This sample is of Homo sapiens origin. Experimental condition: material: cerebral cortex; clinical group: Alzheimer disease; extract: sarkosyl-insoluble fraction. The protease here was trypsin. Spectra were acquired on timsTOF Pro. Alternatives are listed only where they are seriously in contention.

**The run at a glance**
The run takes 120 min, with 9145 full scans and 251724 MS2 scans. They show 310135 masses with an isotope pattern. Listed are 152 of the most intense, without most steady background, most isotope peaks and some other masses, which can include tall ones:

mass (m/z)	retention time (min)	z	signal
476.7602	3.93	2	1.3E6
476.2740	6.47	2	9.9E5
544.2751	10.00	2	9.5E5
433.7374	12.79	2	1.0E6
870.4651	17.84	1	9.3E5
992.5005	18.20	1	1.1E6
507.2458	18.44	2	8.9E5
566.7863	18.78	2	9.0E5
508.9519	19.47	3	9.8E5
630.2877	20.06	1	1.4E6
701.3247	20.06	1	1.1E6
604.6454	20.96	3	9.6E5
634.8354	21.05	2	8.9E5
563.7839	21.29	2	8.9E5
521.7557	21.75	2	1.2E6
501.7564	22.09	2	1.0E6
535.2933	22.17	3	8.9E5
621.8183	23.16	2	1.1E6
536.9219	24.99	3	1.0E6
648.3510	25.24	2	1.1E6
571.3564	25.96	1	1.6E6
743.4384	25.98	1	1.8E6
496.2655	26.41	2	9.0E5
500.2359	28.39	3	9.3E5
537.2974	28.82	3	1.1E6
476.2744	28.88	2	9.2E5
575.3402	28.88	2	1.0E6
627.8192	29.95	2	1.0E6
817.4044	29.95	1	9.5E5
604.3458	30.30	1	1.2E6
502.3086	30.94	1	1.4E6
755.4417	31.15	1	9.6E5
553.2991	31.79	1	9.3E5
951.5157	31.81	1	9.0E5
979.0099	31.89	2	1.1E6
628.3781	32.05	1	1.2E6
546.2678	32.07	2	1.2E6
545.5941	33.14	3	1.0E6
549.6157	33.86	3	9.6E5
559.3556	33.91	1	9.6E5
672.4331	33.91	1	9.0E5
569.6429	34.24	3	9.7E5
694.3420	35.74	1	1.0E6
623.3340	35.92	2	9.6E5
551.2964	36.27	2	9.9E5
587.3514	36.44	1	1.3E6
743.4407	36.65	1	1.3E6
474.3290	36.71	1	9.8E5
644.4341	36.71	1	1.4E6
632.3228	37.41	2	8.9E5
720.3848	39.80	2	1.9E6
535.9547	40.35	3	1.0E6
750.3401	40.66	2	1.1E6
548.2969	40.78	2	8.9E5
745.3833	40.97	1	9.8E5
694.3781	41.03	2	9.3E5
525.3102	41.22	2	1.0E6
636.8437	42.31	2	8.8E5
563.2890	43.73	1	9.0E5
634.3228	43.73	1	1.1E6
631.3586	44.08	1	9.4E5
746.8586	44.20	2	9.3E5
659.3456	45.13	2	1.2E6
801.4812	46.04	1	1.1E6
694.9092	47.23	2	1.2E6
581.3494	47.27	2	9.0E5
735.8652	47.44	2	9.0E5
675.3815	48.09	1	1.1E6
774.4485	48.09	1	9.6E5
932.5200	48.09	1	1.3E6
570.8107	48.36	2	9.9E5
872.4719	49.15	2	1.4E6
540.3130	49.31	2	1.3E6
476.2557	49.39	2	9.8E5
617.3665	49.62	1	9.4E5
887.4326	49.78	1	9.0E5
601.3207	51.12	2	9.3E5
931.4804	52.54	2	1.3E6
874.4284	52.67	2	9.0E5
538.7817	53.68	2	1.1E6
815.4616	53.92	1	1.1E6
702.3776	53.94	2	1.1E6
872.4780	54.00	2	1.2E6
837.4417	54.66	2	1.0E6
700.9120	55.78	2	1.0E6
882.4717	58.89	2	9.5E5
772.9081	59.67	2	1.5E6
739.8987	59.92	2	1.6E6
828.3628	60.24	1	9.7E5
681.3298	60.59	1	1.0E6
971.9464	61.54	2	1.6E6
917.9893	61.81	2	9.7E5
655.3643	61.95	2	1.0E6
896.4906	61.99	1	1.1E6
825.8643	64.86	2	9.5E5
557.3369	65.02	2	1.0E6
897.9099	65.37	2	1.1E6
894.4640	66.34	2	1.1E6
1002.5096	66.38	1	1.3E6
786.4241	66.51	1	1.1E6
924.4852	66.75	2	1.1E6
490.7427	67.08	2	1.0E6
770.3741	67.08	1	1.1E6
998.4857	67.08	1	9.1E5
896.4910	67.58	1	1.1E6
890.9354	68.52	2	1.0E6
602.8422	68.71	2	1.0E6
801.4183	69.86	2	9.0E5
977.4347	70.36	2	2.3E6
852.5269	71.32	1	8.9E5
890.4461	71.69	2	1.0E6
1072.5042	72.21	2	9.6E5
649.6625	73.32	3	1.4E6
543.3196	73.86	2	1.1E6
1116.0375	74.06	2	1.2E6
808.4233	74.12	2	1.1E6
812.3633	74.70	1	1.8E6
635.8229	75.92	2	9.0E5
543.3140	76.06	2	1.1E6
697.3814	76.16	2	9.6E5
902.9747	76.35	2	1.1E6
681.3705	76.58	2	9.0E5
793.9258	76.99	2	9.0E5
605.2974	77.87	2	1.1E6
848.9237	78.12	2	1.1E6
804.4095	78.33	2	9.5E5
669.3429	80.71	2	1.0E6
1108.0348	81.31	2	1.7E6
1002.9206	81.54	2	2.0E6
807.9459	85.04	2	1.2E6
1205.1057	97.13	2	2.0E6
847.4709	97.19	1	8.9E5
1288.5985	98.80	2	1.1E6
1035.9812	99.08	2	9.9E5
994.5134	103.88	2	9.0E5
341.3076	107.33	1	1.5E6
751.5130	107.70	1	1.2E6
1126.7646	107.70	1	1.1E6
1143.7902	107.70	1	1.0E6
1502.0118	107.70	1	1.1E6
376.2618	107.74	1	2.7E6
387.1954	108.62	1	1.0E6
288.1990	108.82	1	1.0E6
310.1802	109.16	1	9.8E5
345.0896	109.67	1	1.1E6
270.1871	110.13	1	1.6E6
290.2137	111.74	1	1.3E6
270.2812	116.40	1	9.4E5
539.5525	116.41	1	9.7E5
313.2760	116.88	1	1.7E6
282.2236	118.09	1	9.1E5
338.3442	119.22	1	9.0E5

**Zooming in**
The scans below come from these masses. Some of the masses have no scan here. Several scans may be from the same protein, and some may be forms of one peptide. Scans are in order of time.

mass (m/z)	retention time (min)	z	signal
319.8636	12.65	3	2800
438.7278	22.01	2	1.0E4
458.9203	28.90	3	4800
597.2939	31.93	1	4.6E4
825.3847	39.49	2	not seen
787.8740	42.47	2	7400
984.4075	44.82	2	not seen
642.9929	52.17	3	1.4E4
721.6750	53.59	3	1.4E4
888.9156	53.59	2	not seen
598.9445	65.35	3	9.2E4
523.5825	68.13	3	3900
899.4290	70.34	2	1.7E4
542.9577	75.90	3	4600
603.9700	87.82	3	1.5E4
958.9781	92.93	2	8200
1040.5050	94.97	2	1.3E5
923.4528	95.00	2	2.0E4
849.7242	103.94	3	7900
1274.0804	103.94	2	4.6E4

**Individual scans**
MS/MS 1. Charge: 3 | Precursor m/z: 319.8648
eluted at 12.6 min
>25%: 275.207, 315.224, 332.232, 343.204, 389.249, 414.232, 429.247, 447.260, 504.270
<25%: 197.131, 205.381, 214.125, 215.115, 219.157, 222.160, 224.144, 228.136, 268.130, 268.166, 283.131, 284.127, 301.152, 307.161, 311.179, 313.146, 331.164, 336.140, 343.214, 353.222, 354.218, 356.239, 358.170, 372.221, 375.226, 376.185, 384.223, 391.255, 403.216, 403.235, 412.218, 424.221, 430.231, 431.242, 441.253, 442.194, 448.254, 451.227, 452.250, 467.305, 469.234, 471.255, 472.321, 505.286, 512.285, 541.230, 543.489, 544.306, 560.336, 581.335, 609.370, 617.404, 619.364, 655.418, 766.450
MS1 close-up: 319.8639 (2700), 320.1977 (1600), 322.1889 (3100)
Proposed peptide: unidentified

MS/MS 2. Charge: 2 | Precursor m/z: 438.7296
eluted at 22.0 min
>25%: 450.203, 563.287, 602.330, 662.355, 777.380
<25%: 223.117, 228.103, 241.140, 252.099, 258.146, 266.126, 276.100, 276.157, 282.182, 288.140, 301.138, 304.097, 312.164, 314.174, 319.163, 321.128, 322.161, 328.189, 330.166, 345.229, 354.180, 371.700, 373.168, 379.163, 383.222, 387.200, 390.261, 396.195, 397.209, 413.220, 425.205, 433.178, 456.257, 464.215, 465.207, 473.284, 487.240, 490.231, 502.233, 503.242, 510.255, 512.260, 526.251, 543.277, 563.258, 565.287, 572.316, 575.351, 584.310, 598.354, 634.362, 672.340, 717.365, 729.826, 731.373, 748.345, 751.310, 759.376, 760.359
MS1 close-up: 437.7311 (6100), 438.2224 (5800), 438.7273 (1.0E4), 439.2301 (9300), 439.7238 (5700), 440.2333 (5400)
Proposed peptide: VDVIC[+71.0371]EK
Probability: 99%
Fragment matches:
y(6): 777.380
y(3): 450.203
y(5): 662.355
y(4): 563.287
y(2): 276.157
int C[+71.0371]E: 304.097
int C[+71.0371]E-CO: 276.100
y(3)-NH3: 433.178
y(6)-H2O: 759.376
int DVI: 328.189
y(2)-H2O: 258.146
y(6)-NH3: 760.359
int IC[+71.0371]: 288.140
int DVIC[+71.0371]: 502.233
b(3): 314.174

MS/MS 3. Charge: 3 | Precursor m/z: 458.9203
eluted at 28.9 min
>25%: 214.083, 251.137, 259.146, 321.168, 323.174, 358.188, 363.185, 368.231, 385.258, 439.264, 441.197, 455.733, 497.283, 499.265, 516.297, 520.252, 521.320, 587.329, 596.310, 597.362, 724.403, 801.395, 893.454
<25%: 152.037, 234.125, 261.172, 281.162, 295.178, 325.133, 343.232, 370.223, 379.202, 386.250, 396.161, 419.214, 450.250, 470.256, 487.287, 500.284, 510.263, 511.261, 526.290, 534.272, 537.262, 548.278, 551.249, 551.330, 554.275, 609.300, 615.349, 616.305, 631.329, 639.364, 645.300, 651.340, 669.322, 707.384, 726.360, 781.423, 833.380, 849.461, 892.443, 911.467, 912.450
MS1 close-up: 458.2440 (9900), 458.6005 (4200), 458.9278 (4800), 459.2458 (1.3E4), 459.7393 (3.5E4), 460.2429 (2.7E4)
Proposed peptide: LHTLEGHAMPIR
Probability: 99%
Fragment matches:
y(5): 587.329
y(4): 516.297
y(6): 724.403
y(3): 385.258
y(3)-NH3: 368.231
y(8)(2+): 455.733
y(4)-NH3: 499.265
y(11)(2+): 631.329
b(6): 651.340
y(7): 781.423
y(8)-H2O: 892.443
y(10)-NH3(2+): 554.275

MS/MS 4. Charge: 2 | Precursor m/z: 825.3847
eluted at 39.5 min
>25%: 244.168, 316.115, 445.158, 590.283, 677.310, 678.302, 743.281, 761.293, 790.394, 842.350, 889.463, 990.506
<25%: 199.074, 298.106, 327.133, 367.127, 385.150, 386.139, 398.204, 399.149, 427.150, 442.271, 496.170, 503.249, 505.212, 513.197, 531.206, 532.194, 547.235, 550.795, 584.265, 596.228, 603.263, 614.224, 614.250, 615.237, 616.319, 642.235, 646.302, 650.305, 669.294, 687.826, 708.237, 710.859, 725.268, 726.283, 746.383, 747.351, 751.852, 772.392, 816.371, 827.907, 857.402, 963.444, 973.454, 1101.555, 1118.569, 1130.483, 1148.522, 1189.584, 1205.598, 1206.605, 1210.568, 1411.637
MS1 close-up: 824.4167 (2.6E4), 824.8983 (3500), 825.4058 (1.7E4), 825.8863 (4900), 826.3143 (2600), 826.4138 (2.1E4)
Proposed peptide: [+42.0106]-SEGESQTVLSSGSDPK
Probability: 99%
Fragment matches:
y(8): 790.394
y(7): 677.310
y(10): 990.506
y(9): 889.463
b(7)-H2O: 743.281
b(3): 316.115
b(4): 445.158
b(8)-H2O: 842.350
y(2): 244.168
b(7): 761.293
y(6): 590.283
b(5): 532.194
y(11): 1118.569
y(12) isotope: 1206.605
y(12): 1205.598
b(6)-H2O: 642.235
y(5): 503.249
b(4)-H2O: 427.150
y(15)-H2O(2+): 751.852
y(11)-NH3: 1101.555
precursor-H2O(2+): 816.371
b(9): 973.454
b(3)-H2O: 298.106
b(11)-NH3: 1130.483
y(14)-NH3(2+): 687.826
y(8)-H2O: 772.392

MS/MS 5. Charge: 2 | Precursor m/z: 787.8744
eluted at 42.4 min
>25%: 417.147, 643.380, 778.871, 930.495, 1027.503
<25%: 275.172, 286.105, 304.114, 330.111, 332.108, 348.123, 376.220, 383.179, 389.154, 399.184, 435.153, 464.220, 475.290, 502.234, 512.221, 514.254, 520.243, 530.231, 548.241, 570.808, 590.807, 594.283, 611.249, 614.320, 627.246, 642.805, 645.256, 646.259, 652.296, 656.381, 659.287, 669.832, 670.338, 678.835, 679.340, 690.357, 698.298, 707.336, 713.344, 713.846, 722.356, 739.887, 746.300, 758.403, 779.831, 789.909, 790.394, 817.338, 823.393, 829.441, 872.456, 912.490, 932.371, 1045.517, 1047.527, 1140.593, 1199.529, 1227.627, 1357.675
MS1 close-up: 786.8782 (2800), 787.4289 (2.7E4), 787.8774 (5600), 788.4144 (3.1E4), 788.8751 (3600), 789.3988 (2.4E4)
Proposed peptide: MSESLD[-18.0106]TADPAVTGAK
Probability: 85%
Fragment matches:
y(7): 643.380
y(11): 1027.503
precursor-H2O(2+): 778.871
y(10): 930.495
b(4)-H2O: 417.147
y(13): 1227.627
y(12): 1140.593
y(4): 376.220
b(4): 435.153
y(8): 758.403
a(5): 520.243
b(3)-H2O: 330.111
y(9): 829.441
y(15)(2+): 722.356
b(9): 932.371
b(5)-H2O: 530.231
y(13)(2+): 614.320
y(11)(2+): 514.254
b(5): 548.241
b(3): 348.123
y(5): 475.290
b(8): 817.338
y(12)(2+): 570.808
int SES-H2O: 286.105
int SES: 304.114
y(15)-NH3(2+): 713.846
y(14)(2+): 678.835
y(10)-H2O: 912.490
y(14)-H2O(2+) isotope: 670.338
b(6): 645.256
y(3): 275.172
b(6)-H2O: 627.246
y(15)-H2O(2+): 713.344
b(12): 1199.529
y(14)-H2O(2+): 669.832
b(7): 746.300

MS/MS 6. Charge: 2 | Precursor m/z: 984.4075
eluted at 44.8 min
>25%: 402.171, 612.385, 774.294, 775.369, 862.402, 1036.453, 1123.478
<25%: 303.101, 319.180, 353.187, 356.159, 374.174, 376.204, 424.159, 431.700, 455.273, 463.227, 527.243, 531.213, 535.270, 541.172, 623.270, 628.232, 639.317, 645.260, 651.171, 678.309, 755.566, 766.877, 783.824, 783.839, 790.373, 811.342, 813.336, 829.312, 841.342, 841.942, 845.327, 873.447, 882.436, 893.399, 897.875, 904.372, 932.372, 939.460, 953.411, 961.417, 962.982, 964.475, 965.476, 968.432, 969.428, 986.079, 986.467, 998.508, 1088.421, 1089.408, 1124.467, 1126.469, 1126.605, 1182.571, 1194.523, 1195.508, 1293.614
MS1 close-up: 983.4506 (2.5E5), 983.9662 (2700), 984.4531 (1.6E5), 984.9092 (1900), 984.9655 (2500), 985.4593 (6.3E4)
Proposed peptide: [+42.0106]-MEVENEASC[+71.0371]SPGSASGGSR
Probability: 99%
Fragment matches:
y(9): 775.369
b(6): 774.294
y(10): 862.402
y(11): 1036.453
b(3): 402.171
y(12): 1123.478
y(5): 463.227
b(7): 845.327
b(8): 932.372
b(2): 303.101
b(4): 531.213
b(5): 645.260
y(13): 1194.523
y(8): 678.309
b(5)-NH3: 628.232
y(18)(2+): 897.875
y(16)(2+): 783.824
b(9)-H2O: 1088.421
a(8): 904.372
b(9)-NH3: 1089.408
a(3): 374.174
y(10)(2+): 431.700
Probable co-eluting peptide: FATDGEGYKPC[+71.0371]DPQVIR [z=2] - y(5) 612.385, b(8) 841.342, b(9) 969.428, y(8) 998.508, y(9) 1126.605

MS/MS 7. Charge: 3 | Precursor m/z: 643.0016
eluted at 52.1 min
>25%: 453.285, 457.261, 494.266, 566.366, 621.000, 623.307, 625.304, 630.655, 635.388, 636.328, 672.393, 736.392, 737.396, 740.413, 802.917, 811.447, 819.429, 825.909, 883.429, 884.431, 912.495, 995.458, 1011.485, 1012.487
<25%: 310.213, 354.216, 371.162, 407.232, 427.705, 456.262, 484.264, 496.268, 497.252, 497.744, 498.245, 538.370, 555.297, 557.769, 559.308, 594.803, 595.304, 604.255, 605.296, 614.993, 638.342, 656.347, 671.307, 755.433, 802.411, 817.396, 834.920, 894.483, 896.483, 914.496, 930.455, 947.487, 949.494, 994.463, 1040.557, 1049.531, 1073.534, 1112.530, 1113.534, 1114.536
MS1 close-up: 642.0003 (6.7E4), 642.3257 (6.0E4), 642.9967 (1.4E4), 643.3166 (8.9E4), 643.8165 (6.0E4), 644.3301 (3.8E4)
Proposed peptide: VMKNYGRYYIAASYVK with an M+1 precursor
Probability: 55%
Next best: VMKN[+0.9840]YGRYYIAASYVK (5%)
A deamidated peptide is hard to tell from a heavier isotope of the unmodified one.
Fragment matches (top candidate):
b(8): 1012.487
b(8)-NH3: 995.458
y(8): 914.496
b(8)-NH3(2+): 498.245
y(8)-H2O: 896.483
y(4): 496.268
b(8)-H2O(2+): 497.744
b(8)-H2O: 994.463
y(6): 638.342

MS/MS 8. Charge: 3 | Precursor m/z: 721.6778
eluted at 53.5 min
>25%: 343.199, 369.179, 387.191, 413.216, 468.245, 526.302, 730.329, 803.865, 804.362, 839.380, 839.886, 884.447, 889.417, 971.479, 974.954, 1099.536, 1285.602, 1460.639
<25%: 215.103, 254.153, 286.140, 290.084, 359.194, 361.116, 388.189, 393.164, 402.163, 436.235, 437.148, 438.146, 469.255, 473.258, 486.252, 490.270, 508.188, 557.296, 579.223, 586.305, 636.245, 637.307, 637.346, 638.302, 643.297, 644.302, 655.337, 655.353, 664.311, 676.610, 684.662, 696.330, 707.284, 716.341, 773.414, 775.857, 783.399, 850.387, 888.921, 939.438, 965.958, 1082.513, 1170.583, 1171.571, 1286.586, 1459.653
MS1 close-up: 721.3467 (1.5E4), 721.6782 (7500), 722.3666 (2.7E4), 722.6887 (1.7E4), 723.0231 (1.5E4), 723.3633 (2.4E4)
Proposed peptide: DVATVAFC[+71.0371]DAQSTQEIHEK
Probability: 99%
Fragment matches:
y(3): 413.216
y(8): 971.479
y(14)(2+) isotope: 839.886
y(13)(2+) isotope: 804.362
b(4)-H2O: 369.179
y(12)(2+): 730.329
b(5)-H2O: 468.245
y(14)(2+): 839.380
y(7): 884.447
y(13)(2+): 803.865
y(9): 1099.536
y(17)(2+): 974.954
b(4): 387.191
int ATVA: 343.199
y(11): 1285.602
y(4): 526.302
y(16)(2+): 939.438
y(5): 655.337
y(6): 783.399
b(6): 557.296
y(10): 1170.583
int AFC[+71.0371]D: 508.188
y(15)(2+): 888.921
y(9)-NH3: 1082.513
int C[+71.0371]DA: 361.116
int FC[+71.0371]D: 437.148
b(3): 286.140
b(2): 215.103
b(5): 486.252
y(12): 1459.653
a(4): 359.194
y(5)-NH3: 638.302
y(17)-H2O(2+): 965.958
y(11)(2+): 643.297
int DAQS: 402.163

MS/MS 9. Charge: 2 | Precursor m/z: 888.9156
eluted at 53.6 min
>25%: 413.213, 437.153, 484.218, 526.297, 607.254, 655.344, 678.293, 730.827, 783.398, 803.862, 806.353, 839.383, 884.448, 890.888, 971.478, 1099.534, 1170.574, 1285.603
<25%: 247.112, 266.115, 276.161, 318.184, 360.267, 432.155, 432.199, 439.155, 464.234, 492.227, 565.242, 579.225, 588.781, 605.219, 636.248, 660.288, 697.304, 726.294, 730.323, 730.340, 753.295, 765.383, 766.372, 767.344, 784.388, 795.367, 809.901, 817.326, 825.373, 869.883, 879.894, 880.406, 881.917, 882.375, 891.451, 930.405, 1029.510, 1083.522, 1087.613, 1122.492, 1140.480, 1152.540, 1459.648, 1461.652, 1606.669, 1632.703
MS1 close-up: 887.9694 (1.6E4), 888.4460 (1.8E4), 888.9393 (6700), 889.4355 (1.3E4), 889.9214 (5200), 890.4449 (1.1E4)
Compared with scan 8, the neutral mass is about 386.19 Da lighter. The peaks in common include that scan's y(8), y(9), y(10), y(11), y(12), y(12)(2+), y(13)(2+) and y(14)(2+).
Proposed peptide: VAFC[+71.0371]DAQSTQEIHEK
Probability: 99%
Fragment matches:
y(8): 971.478
y(3): 413.213
y(13)(2+): 803.862
y(9): 1099.534
y(10): 1170.574
y(4): 526.297
b(5): 607.254
y(7): 884.448
y(6): 783.398
y(11): 1285.603
b(6): 678.293
y(5): 655.344
y(14)(2+): 839.383
b(7): 806.353
y(6)-NH3: 766.372
b(6)-H2O: 660.288
a(4): 464.234
y(12): 1459.648
b(3): 318.184
precursor-NH3(2+): 880.406
y(6)-H2O: 765.383
y(12)(2+): 730.323
b(10): 1122.492
b(4): 492.227

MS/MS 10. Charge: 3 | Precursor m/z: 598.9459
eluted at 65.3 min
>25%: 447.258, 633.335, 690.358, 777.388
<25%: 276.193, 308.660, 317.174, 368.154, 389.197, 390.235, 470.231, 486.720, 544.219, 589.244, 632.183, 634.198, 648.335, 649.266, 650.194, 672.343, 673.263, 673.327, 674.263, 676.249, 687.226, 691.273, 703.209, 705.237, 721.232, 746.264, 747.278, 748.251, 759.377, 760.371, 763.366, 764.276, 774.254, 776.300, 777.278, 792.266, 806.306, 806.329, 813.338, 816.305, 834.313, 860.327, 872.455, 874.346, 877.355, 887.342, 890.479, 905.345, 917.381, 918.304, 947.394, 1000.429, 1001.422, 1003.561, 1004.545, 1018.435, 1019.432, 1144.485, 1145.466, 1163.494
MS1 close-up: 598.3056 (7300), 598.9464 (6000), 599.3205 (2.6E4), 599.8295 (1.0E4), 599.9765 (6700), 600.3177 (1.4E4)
Proposed peptide: no reliable match

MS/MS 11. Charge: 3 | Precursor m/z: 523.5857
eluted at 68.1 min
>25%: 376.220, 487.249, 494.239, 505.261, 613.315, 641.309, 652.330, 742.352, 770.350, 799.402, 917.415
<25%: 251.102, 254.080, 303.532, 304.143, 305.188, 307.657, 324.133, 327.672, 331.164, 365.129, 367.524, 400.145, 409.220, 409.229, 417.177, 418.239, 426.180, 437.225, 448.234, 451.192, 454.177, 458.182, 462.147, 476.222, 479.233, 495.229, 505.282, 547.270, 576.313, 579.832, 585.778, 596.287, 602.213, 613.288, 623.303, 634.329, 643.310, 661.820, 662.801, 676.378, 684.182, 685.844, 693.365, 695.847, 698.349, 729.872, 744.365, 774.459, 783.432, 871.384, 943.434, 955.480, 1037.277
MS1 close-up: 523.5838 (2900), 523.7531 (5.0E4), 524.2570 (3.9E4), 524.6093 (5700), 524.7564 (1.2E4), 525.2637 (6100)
Proposed peptide: ADHLGFEFFEASAK
Probability: 99%
Fragment matches:
b(7): 770.350
y(5): 505.261
b(5): 494.239
y(6): 652.330
y(4): 376.220
b(6): 641.309
y(7): 799.402
b(8): 917.415
a(7): 742.352
a(6): 613.315
y(5)-H2O: 487.249
b(3): 324.133
b(5)-H2O: 476.222
y(3): 305.188
y(6)-H2O: 634.329
y(11)(2+): 623.303
int FFEA: 495.229

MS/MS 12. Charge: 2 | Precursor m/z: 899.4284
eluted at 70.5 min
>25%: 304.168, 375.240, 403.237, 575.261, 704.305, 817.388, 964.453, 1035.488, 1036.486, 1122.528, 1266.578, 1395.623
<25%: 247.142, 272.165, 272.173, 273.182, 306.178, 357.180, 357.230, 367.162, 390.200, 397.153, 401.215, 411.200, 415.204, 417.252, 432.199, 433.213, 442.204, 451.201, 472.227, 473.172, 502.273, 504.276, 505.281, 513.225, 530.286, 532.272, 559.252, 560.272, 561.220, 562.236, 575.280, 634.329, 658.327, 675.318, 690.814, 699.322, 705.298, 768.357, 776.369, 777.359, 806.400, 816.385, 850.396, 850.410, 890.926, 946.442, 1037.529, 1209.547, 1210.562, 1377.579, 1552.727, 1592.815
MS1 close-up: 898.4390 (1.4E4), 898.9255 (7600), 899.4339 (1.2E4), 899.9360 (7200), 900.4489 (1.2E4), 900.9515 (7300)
Proposed peptide: VFGVEGSSAFLEC[+71.0371]EPR
Probability: 99%
Fragment matches:
y(11): 1266.578
y(5): 704.305
y(7): 964.453
y(12): 1395.623
a(4): 375.240
y(6): 817.388
b(3): 304.168
y(4): 575.261
y(9): 1122.528
y(8) isotope: 1036.486
y(8): 1035.488
b(4): 403.237
y(3): 401.215
y(10): 1209.547
b(2): 247.142
int FLE: 390.200
b(9)-H2O: 816.385
b(7)-H2O: 658.327
y(14)(2+): 776.369
y(7)-H2O: 946.442
b(5): 532.272
precursor-NH3(2+): 890.926
y(2): 272.173

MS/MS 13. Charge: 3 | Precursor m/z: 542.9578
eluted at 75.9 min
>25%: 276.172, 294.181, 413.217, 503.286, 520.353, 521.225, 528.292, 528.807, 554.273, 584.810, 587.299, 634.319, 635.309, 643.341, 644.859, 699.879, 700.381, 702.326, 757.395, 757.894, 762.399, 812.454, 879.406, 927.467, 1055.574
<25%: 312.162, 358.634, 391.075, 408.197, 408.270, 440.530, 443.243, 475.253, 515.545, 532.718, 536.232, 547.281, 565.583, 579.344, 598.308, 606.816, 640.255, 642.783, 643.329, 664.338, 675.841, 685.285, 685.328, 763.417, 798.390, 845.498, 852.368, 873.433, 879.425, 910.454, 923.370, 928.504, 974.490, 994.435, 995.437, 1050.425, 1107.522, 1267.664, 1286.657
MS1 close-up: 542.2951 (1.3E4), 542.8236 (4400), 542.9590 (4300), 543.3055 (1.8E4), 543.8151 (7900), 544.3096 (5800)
Proposed peptide: LDLTEKDYEILFK
Probability: 99%
Fragment matches:
b(6): 700.381
y(8): 1055.574
y(2): 294.181
y(10)(2+): 643.341
y(12)(2+) isotope: 757.894
y(12)(2+): 757.395
y(4): 520.353
y(7): 927.467
y(8)(2+): 528.292
int DYEI: 521.225
y(11)(2+): 699.879
y(6): 812.454
y(2)-H2O: 276.172
b(9)(2+): 554.273
int EILF: 503.286
b(9): 1107.522
y(7)-NH3: 910.454
int EKDY: 536.232
b(7)-NH3: 798.390
y(10)-H2O: 1267.664
b(4): 443.243

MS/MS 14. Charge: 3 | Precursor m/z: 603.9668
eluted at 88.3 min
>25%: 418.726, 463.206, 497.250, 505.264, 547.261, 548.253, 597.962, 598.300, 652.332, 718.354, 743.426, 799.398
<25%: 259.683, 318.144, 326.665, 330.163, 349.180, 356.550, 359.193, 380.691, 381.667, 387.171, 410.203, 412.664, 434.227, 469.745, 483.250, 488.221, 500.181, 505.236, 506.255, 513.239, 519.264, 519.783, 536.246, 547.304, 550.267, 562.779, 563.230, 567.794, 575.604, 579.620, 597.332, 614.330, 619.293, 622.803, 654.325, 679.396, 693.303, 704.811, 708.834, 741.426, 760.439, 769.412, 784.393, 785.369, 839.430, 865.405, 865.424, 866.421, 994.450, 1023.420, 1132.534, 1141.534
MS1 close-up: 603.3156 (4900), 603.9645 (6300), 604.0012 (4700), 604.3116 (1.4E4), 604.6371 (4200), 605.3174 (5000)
Compared with scan 11, this peptide measures about 241.14 Da heavier. The peaks in common include that scan's y(5), y(6) and y(7).
Proposed peptide: QLADHLGFEFFEASAK
Probability: 90%
Fragment matches:
y(6): 652.332
y(5): 505.264
y(7): 799.398
precursor-NH3(3+): 598.300
b(5)-H2O: 547.261
b(9)-H2O(2+): 497.250
precursor-H2O(3+): 597.962
b(7)-NH3: 718.354
b(5)-NH3: 548.253
b(10)-NH3: 1141.534
y(10): 1132.534
b(12)-H2O(2+): 708.834
b(9)(2+): 506.255
y(4)-NH3: 359.193
b(4)-H2O: 410.203
y(6)(2+): 326.665
b(8)-NH3: 865.424

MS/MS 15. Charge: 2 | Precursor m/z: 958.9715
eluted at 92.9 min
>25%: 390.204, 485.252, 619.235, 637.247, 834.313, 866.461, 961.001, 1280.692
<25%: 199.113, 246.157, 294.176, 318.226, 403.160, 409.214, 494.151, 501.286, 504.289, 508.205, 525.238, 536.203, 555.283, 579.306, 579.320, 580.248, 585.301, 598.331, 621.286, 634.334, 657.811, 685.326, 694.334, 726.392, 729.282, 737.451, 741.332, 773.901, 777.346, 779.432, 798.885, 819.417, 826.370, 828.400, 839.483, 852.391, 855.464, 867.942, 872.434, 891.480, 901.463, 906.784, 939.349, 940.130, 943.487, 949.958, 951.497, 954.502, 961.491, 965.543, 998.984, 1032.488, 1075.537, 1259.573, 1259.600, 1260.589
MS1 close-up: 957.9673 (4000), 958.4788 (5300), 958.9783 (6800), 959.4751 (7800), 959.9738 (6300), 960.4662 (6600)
Proposed peptide: ADDSFTPAFVSTVGIDFK
Probability: 90%
Fragment matches:
b(6): 637.247
b(6)-H2O: 619.235
y(12): 1280.692
y(8): 866.461
a(5): 508.205
y(5): 579.320
y(4)-H2O: 504.289
y(9): 965.543
precursor-H2O(2+): 949.958
y(2): 294.176
y(7): 779.432
y(3): 409.214
b(5): 536.203

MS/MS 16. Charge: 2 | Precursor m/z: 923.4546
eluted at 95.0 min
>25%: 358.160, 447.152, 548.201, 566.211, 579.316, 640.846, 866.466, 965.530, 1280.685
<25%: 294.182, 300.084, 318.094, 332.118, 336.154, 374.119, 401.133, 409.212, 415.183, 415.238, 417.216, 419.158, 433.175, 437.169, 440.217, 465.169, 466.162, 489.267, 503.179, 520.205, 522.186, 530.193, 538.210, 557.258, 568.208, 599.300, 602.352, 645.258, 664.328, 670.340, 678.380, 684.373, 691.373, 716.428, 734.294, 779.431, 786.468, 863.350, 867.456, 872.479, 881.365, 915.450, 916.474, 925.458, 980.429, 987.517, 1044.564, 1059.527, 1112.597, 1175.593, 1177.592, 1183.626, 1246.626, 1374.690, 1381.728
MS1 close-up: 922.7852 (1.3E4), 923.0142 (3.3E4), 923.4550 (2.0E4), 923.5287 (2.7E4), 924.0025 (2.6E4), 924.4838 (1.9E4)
Compared with scan 15, this peptide measures about 71.03 Da lighter. The peaks in common include scan 15's y(2), y(3), y(5), y(7), y(8), y(9) and y(12). Moved by the same mass: scan 15's b(5) to 465.169 (b(4) here), b(6) to 566.211 (b(5) here).
Proposed peptide: DDSFTPAFVSTVGIDFK
Probability: 99%
Fragment matches:
y(12): 1280.685
b(5): 566.211
y(12)(2+): 640.846
b(5)-H2O: 548.201
y(8): 866.466
y(9): 965.530
y(5): 579.316
b(4)-H2O: 447.152
y(13)(2+): 691.373
y(6): 678.380
y(10): 1112.597
a(5): 538.210
b(3)-H2O: 300.084
b(3): 318.094
y(2): 294.182
y(13): 1381.728
y(7): 779.431
int SFT: 336.154
y(3): 409.212
b(6)-H2O: 645.258
b(4): 465.169
a(4): 437.169
y(11): 1183.626
int FTPA: 417.216
b(8): 881.365
b(8)-H2O: 863.350
b(9): 980.429
b(7): 734.294

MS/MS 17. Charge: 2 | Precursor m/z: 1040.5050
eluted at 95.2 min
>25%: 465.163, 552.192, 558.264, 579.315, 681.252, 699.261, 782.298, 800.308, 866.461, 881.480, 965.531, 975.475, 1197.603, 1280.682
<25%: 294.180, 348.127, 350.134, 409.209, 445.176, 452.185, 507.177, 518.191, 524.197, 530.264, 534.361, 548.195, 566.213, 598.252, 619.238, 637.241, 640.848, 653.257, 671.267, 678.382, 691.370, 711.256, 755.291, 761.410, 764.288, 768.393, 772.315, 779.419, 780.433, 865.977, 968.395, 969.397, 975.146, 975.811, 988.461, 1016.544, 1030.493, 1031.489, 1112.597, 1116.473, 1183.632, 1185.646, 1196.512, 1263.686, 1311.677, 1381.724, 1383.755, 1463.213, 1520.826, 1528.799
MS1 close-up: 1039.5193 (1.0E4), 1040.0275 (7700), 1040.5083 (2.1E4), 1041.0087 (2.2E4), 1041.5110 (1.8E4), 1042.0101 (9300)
Compared with scan 15, the neutral mass is about 163.07 Da heavier. The peaks in common include scan 15's y(2), y(3), y(5), y(7), y(8), y(9) and y(12). Moved by the same mass: scan 15's b(5) to 699.261 (b(6) here), b(6) to 800.308 (b(7) here).
Proposed peptide: YADDSFTPAFVSTVGIDFK
Probability: 99%
Fragment matches:
y(12): 1280.682
b(7)-H2O: 782.298
b(7): 800.308
b(6): 699.261
y(5): 579.315
y(8): 866.461
y(9): 965.531
b(4): 465.163
b(6)-H2O: 681.252
b(5): 552.192
y(3): 409.209
precursor-H2O(2+): 1031.489
y(6): 678.382
a(7): 772.315
y(13): 1381.724
y(10): 1112.597
y(7)-H2O: 761.410
b(9) isotope: 969.397
a(5): 524.197
y(14): 1528.799
b(9): 968.395
b(3): 350.134
y(2): 294.180
a(6): 671.267
y(12)(2+): 640.848
y(7): 779.419
y(11): 1183.632
y(13)(2+): 691.370
b(11)-H2O: 1196.512
Probable co-eluting peptide: MESPIPILPLPTPDAETEK [z=2] - b(4) 445.176, b(7) 768.393, b(8) 881.480, y(11) 1197.603, y(14) 1520.826

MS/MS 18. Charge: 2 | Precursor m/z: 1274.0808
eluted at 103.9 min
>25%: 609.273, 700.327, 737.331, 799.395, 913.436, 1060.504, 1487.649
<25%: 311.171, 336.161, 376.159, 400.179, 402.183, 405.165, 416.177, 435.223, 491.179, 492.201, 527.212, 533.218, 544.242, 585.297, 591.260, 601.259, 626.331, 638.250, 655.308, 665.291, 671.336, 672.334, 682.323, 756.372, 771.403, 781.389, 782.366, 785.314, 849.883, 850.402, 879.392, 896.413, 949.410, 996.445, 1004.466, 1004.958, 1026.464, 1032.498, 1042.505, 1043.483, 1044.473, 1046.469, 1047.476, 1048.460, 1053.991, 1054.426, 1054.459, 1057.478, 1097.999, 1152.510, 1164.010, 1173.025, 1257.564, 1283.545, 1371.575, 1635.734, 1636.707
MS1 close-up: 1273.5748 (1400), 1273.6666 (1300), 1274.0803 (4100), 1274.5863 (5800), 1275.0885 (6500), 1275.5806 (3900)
Proposed peptide: DTAQQGVVNFPYDDFIQC[+71.0371]VMSV
Probability: 99%
Fragment matches:
b(10): 1060.504
b(7): 700.327
b(8): 799.395
b(9): 913.436
y(6): 737.331
y(12): 1487.649
y(5): 609.273
b(6): 601.259
b(5): 544.242
b(10)-NH3: 1043.483
a(7): 672.334
int C[+71.0371]VM: 405.165
y(3): 336.161
b(4): 416.177
b(7)-H2O: 682.323
b(8)-H2O: 781.389
b(8)-NH3: 782.366
b(9)-NH3: 896.413
y(4): 435.223
int QC[+71.0371]VM: 533.218
a(8): 771.403
b(10)-H2O: 1042.505
int QC[+71.0371]V: 402.183
y(5)-H2O: 591.260
b(5)-NH3: 527.212
int PYDD: 491.179

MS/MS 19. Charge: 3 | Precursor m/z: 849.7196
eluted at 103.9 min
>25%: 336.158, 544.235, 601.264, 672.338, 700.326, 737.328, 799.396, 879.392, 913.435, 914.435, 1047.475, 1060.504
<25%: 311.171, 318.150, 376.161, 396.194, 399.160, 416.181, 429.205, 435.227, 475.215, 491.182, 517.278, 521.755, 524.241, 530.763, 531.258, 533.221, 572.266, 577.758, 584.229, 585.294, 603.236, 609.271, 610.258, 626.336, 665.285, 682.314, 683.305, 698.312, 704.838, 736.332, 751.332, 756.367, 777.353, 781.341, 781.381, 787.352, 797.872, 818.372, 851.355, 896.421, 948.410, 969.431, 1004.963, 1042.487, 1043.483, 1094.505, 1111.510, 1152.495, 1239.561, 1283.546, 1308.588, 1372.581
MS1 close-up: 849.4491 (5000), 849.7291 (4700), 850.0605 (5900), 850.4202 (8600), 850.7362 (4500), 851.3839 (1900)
The same neutral mass as scan 18, at another charge and at about the same time. Shared peaks include scan 18's b(7), b(8), b(9), b(10), y(3), y(4), y(5) and y(6).
Proposed peptide: DTAQQGVVNFPYDDFIQC[+71.0371]VMSV
Probability: 99%
Fragment matches:
b(7): 700.326
b(10): 1060.504
b(8): 799.396
b(5): 544.235
b(9) isotope: 914.435
b(9): 913.435
y(3): 336.158
y(6): 737.328
b(6): 601.264
b(7)-H2O: 682.314
int QC[+71.0371]VM: 533.221
b(7)-NH3: 683.305
b(10)-NH3: 1043.483
y(5): 609.271
b(4): 416.181
b(6)-NH3: 584.229
b(10)-H2O: 1042.487
y(3)-H2O: 318.150
y(4): 435.227
int PYDDFI: 751.332
b(8)-H2O: 781.381
y(11)-H2O: 1372.581
y(9)-H2O: 1094.505

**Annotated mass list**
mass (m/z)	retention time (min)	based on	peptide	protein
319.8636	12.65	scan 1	unassigned	-
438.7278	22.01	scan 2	VDVIC[+71.0371]EK	RAB3A (or a close relative)
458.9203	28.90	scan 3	LHTLEGHAMPIR	SKIC8
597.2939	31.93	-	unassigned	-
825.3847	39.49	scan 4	[+42.0106]-SEGESQTVLSSGSDPK	NRBP1
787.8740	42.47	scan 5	MSESLD[-18.0106]TADPAVTGAK	RAB3A
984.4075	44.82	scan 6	[+42.0106]-MEVENEASC[+71.0371]SPGSASGGSR	RIT2
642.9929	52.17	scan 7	VMKNYGRYYIAASYVK with an M+1 precursor (uncertain)	GGH, if the peptide is right
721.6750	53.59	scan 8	DVATVAFC[+71.0371]DAQSTQEIHEK	CTBP1
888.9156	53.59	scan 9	VAFC[+71.0371]DAQSTQEIHEK	CTBP1 (or a close relative)
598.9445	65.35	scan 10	unassigned	-
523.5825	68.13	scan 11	ADHLGFEFFEASAK	RAB3A
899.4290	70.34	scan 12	VFGVEGSSAFLEC[+71.0371]EPR	SEMA3B
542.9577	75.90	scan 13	LDLTEKDYEILFK	GGH
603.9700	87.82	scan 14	QLADHLGFEFFEASAK	RAB3A
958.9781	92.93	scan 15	ADDSFTPAFVSTVGIDFK	RAB3A (or a close relative)
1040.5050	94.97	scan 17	YADDSFTPAFVSTVGIDFK	RAB3A (or a close relative)
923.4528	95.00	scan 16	DDSFTPAFVSTVGIDFK	RAB3A (or a close relative)
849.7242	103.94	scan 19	DTAQQGVVNFPYDDFIQC[+71.0371]VMSV	SRI
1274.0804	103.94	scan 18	DTAQQGVVNFPYDDFIQC[+71.0371]VMSV	SRI

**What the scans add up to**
- Scans 2, 5, 11, 14, 15, 16 and 17: 7 peptides of Ras-related protein Rab-3A (RAB3A, P20336). These scans cover residues 42-60, 152-167 and 180-202 of its 220 residues. 4 of the peptides could also come from a close relative.
- Scans 8 and 9: 2 peptides of C-terminal-binding protein 1 (CTBP1, Q13363). These scans cover residues 47-65 of its 440 residues. 1 of the peptides could also come from a close relative.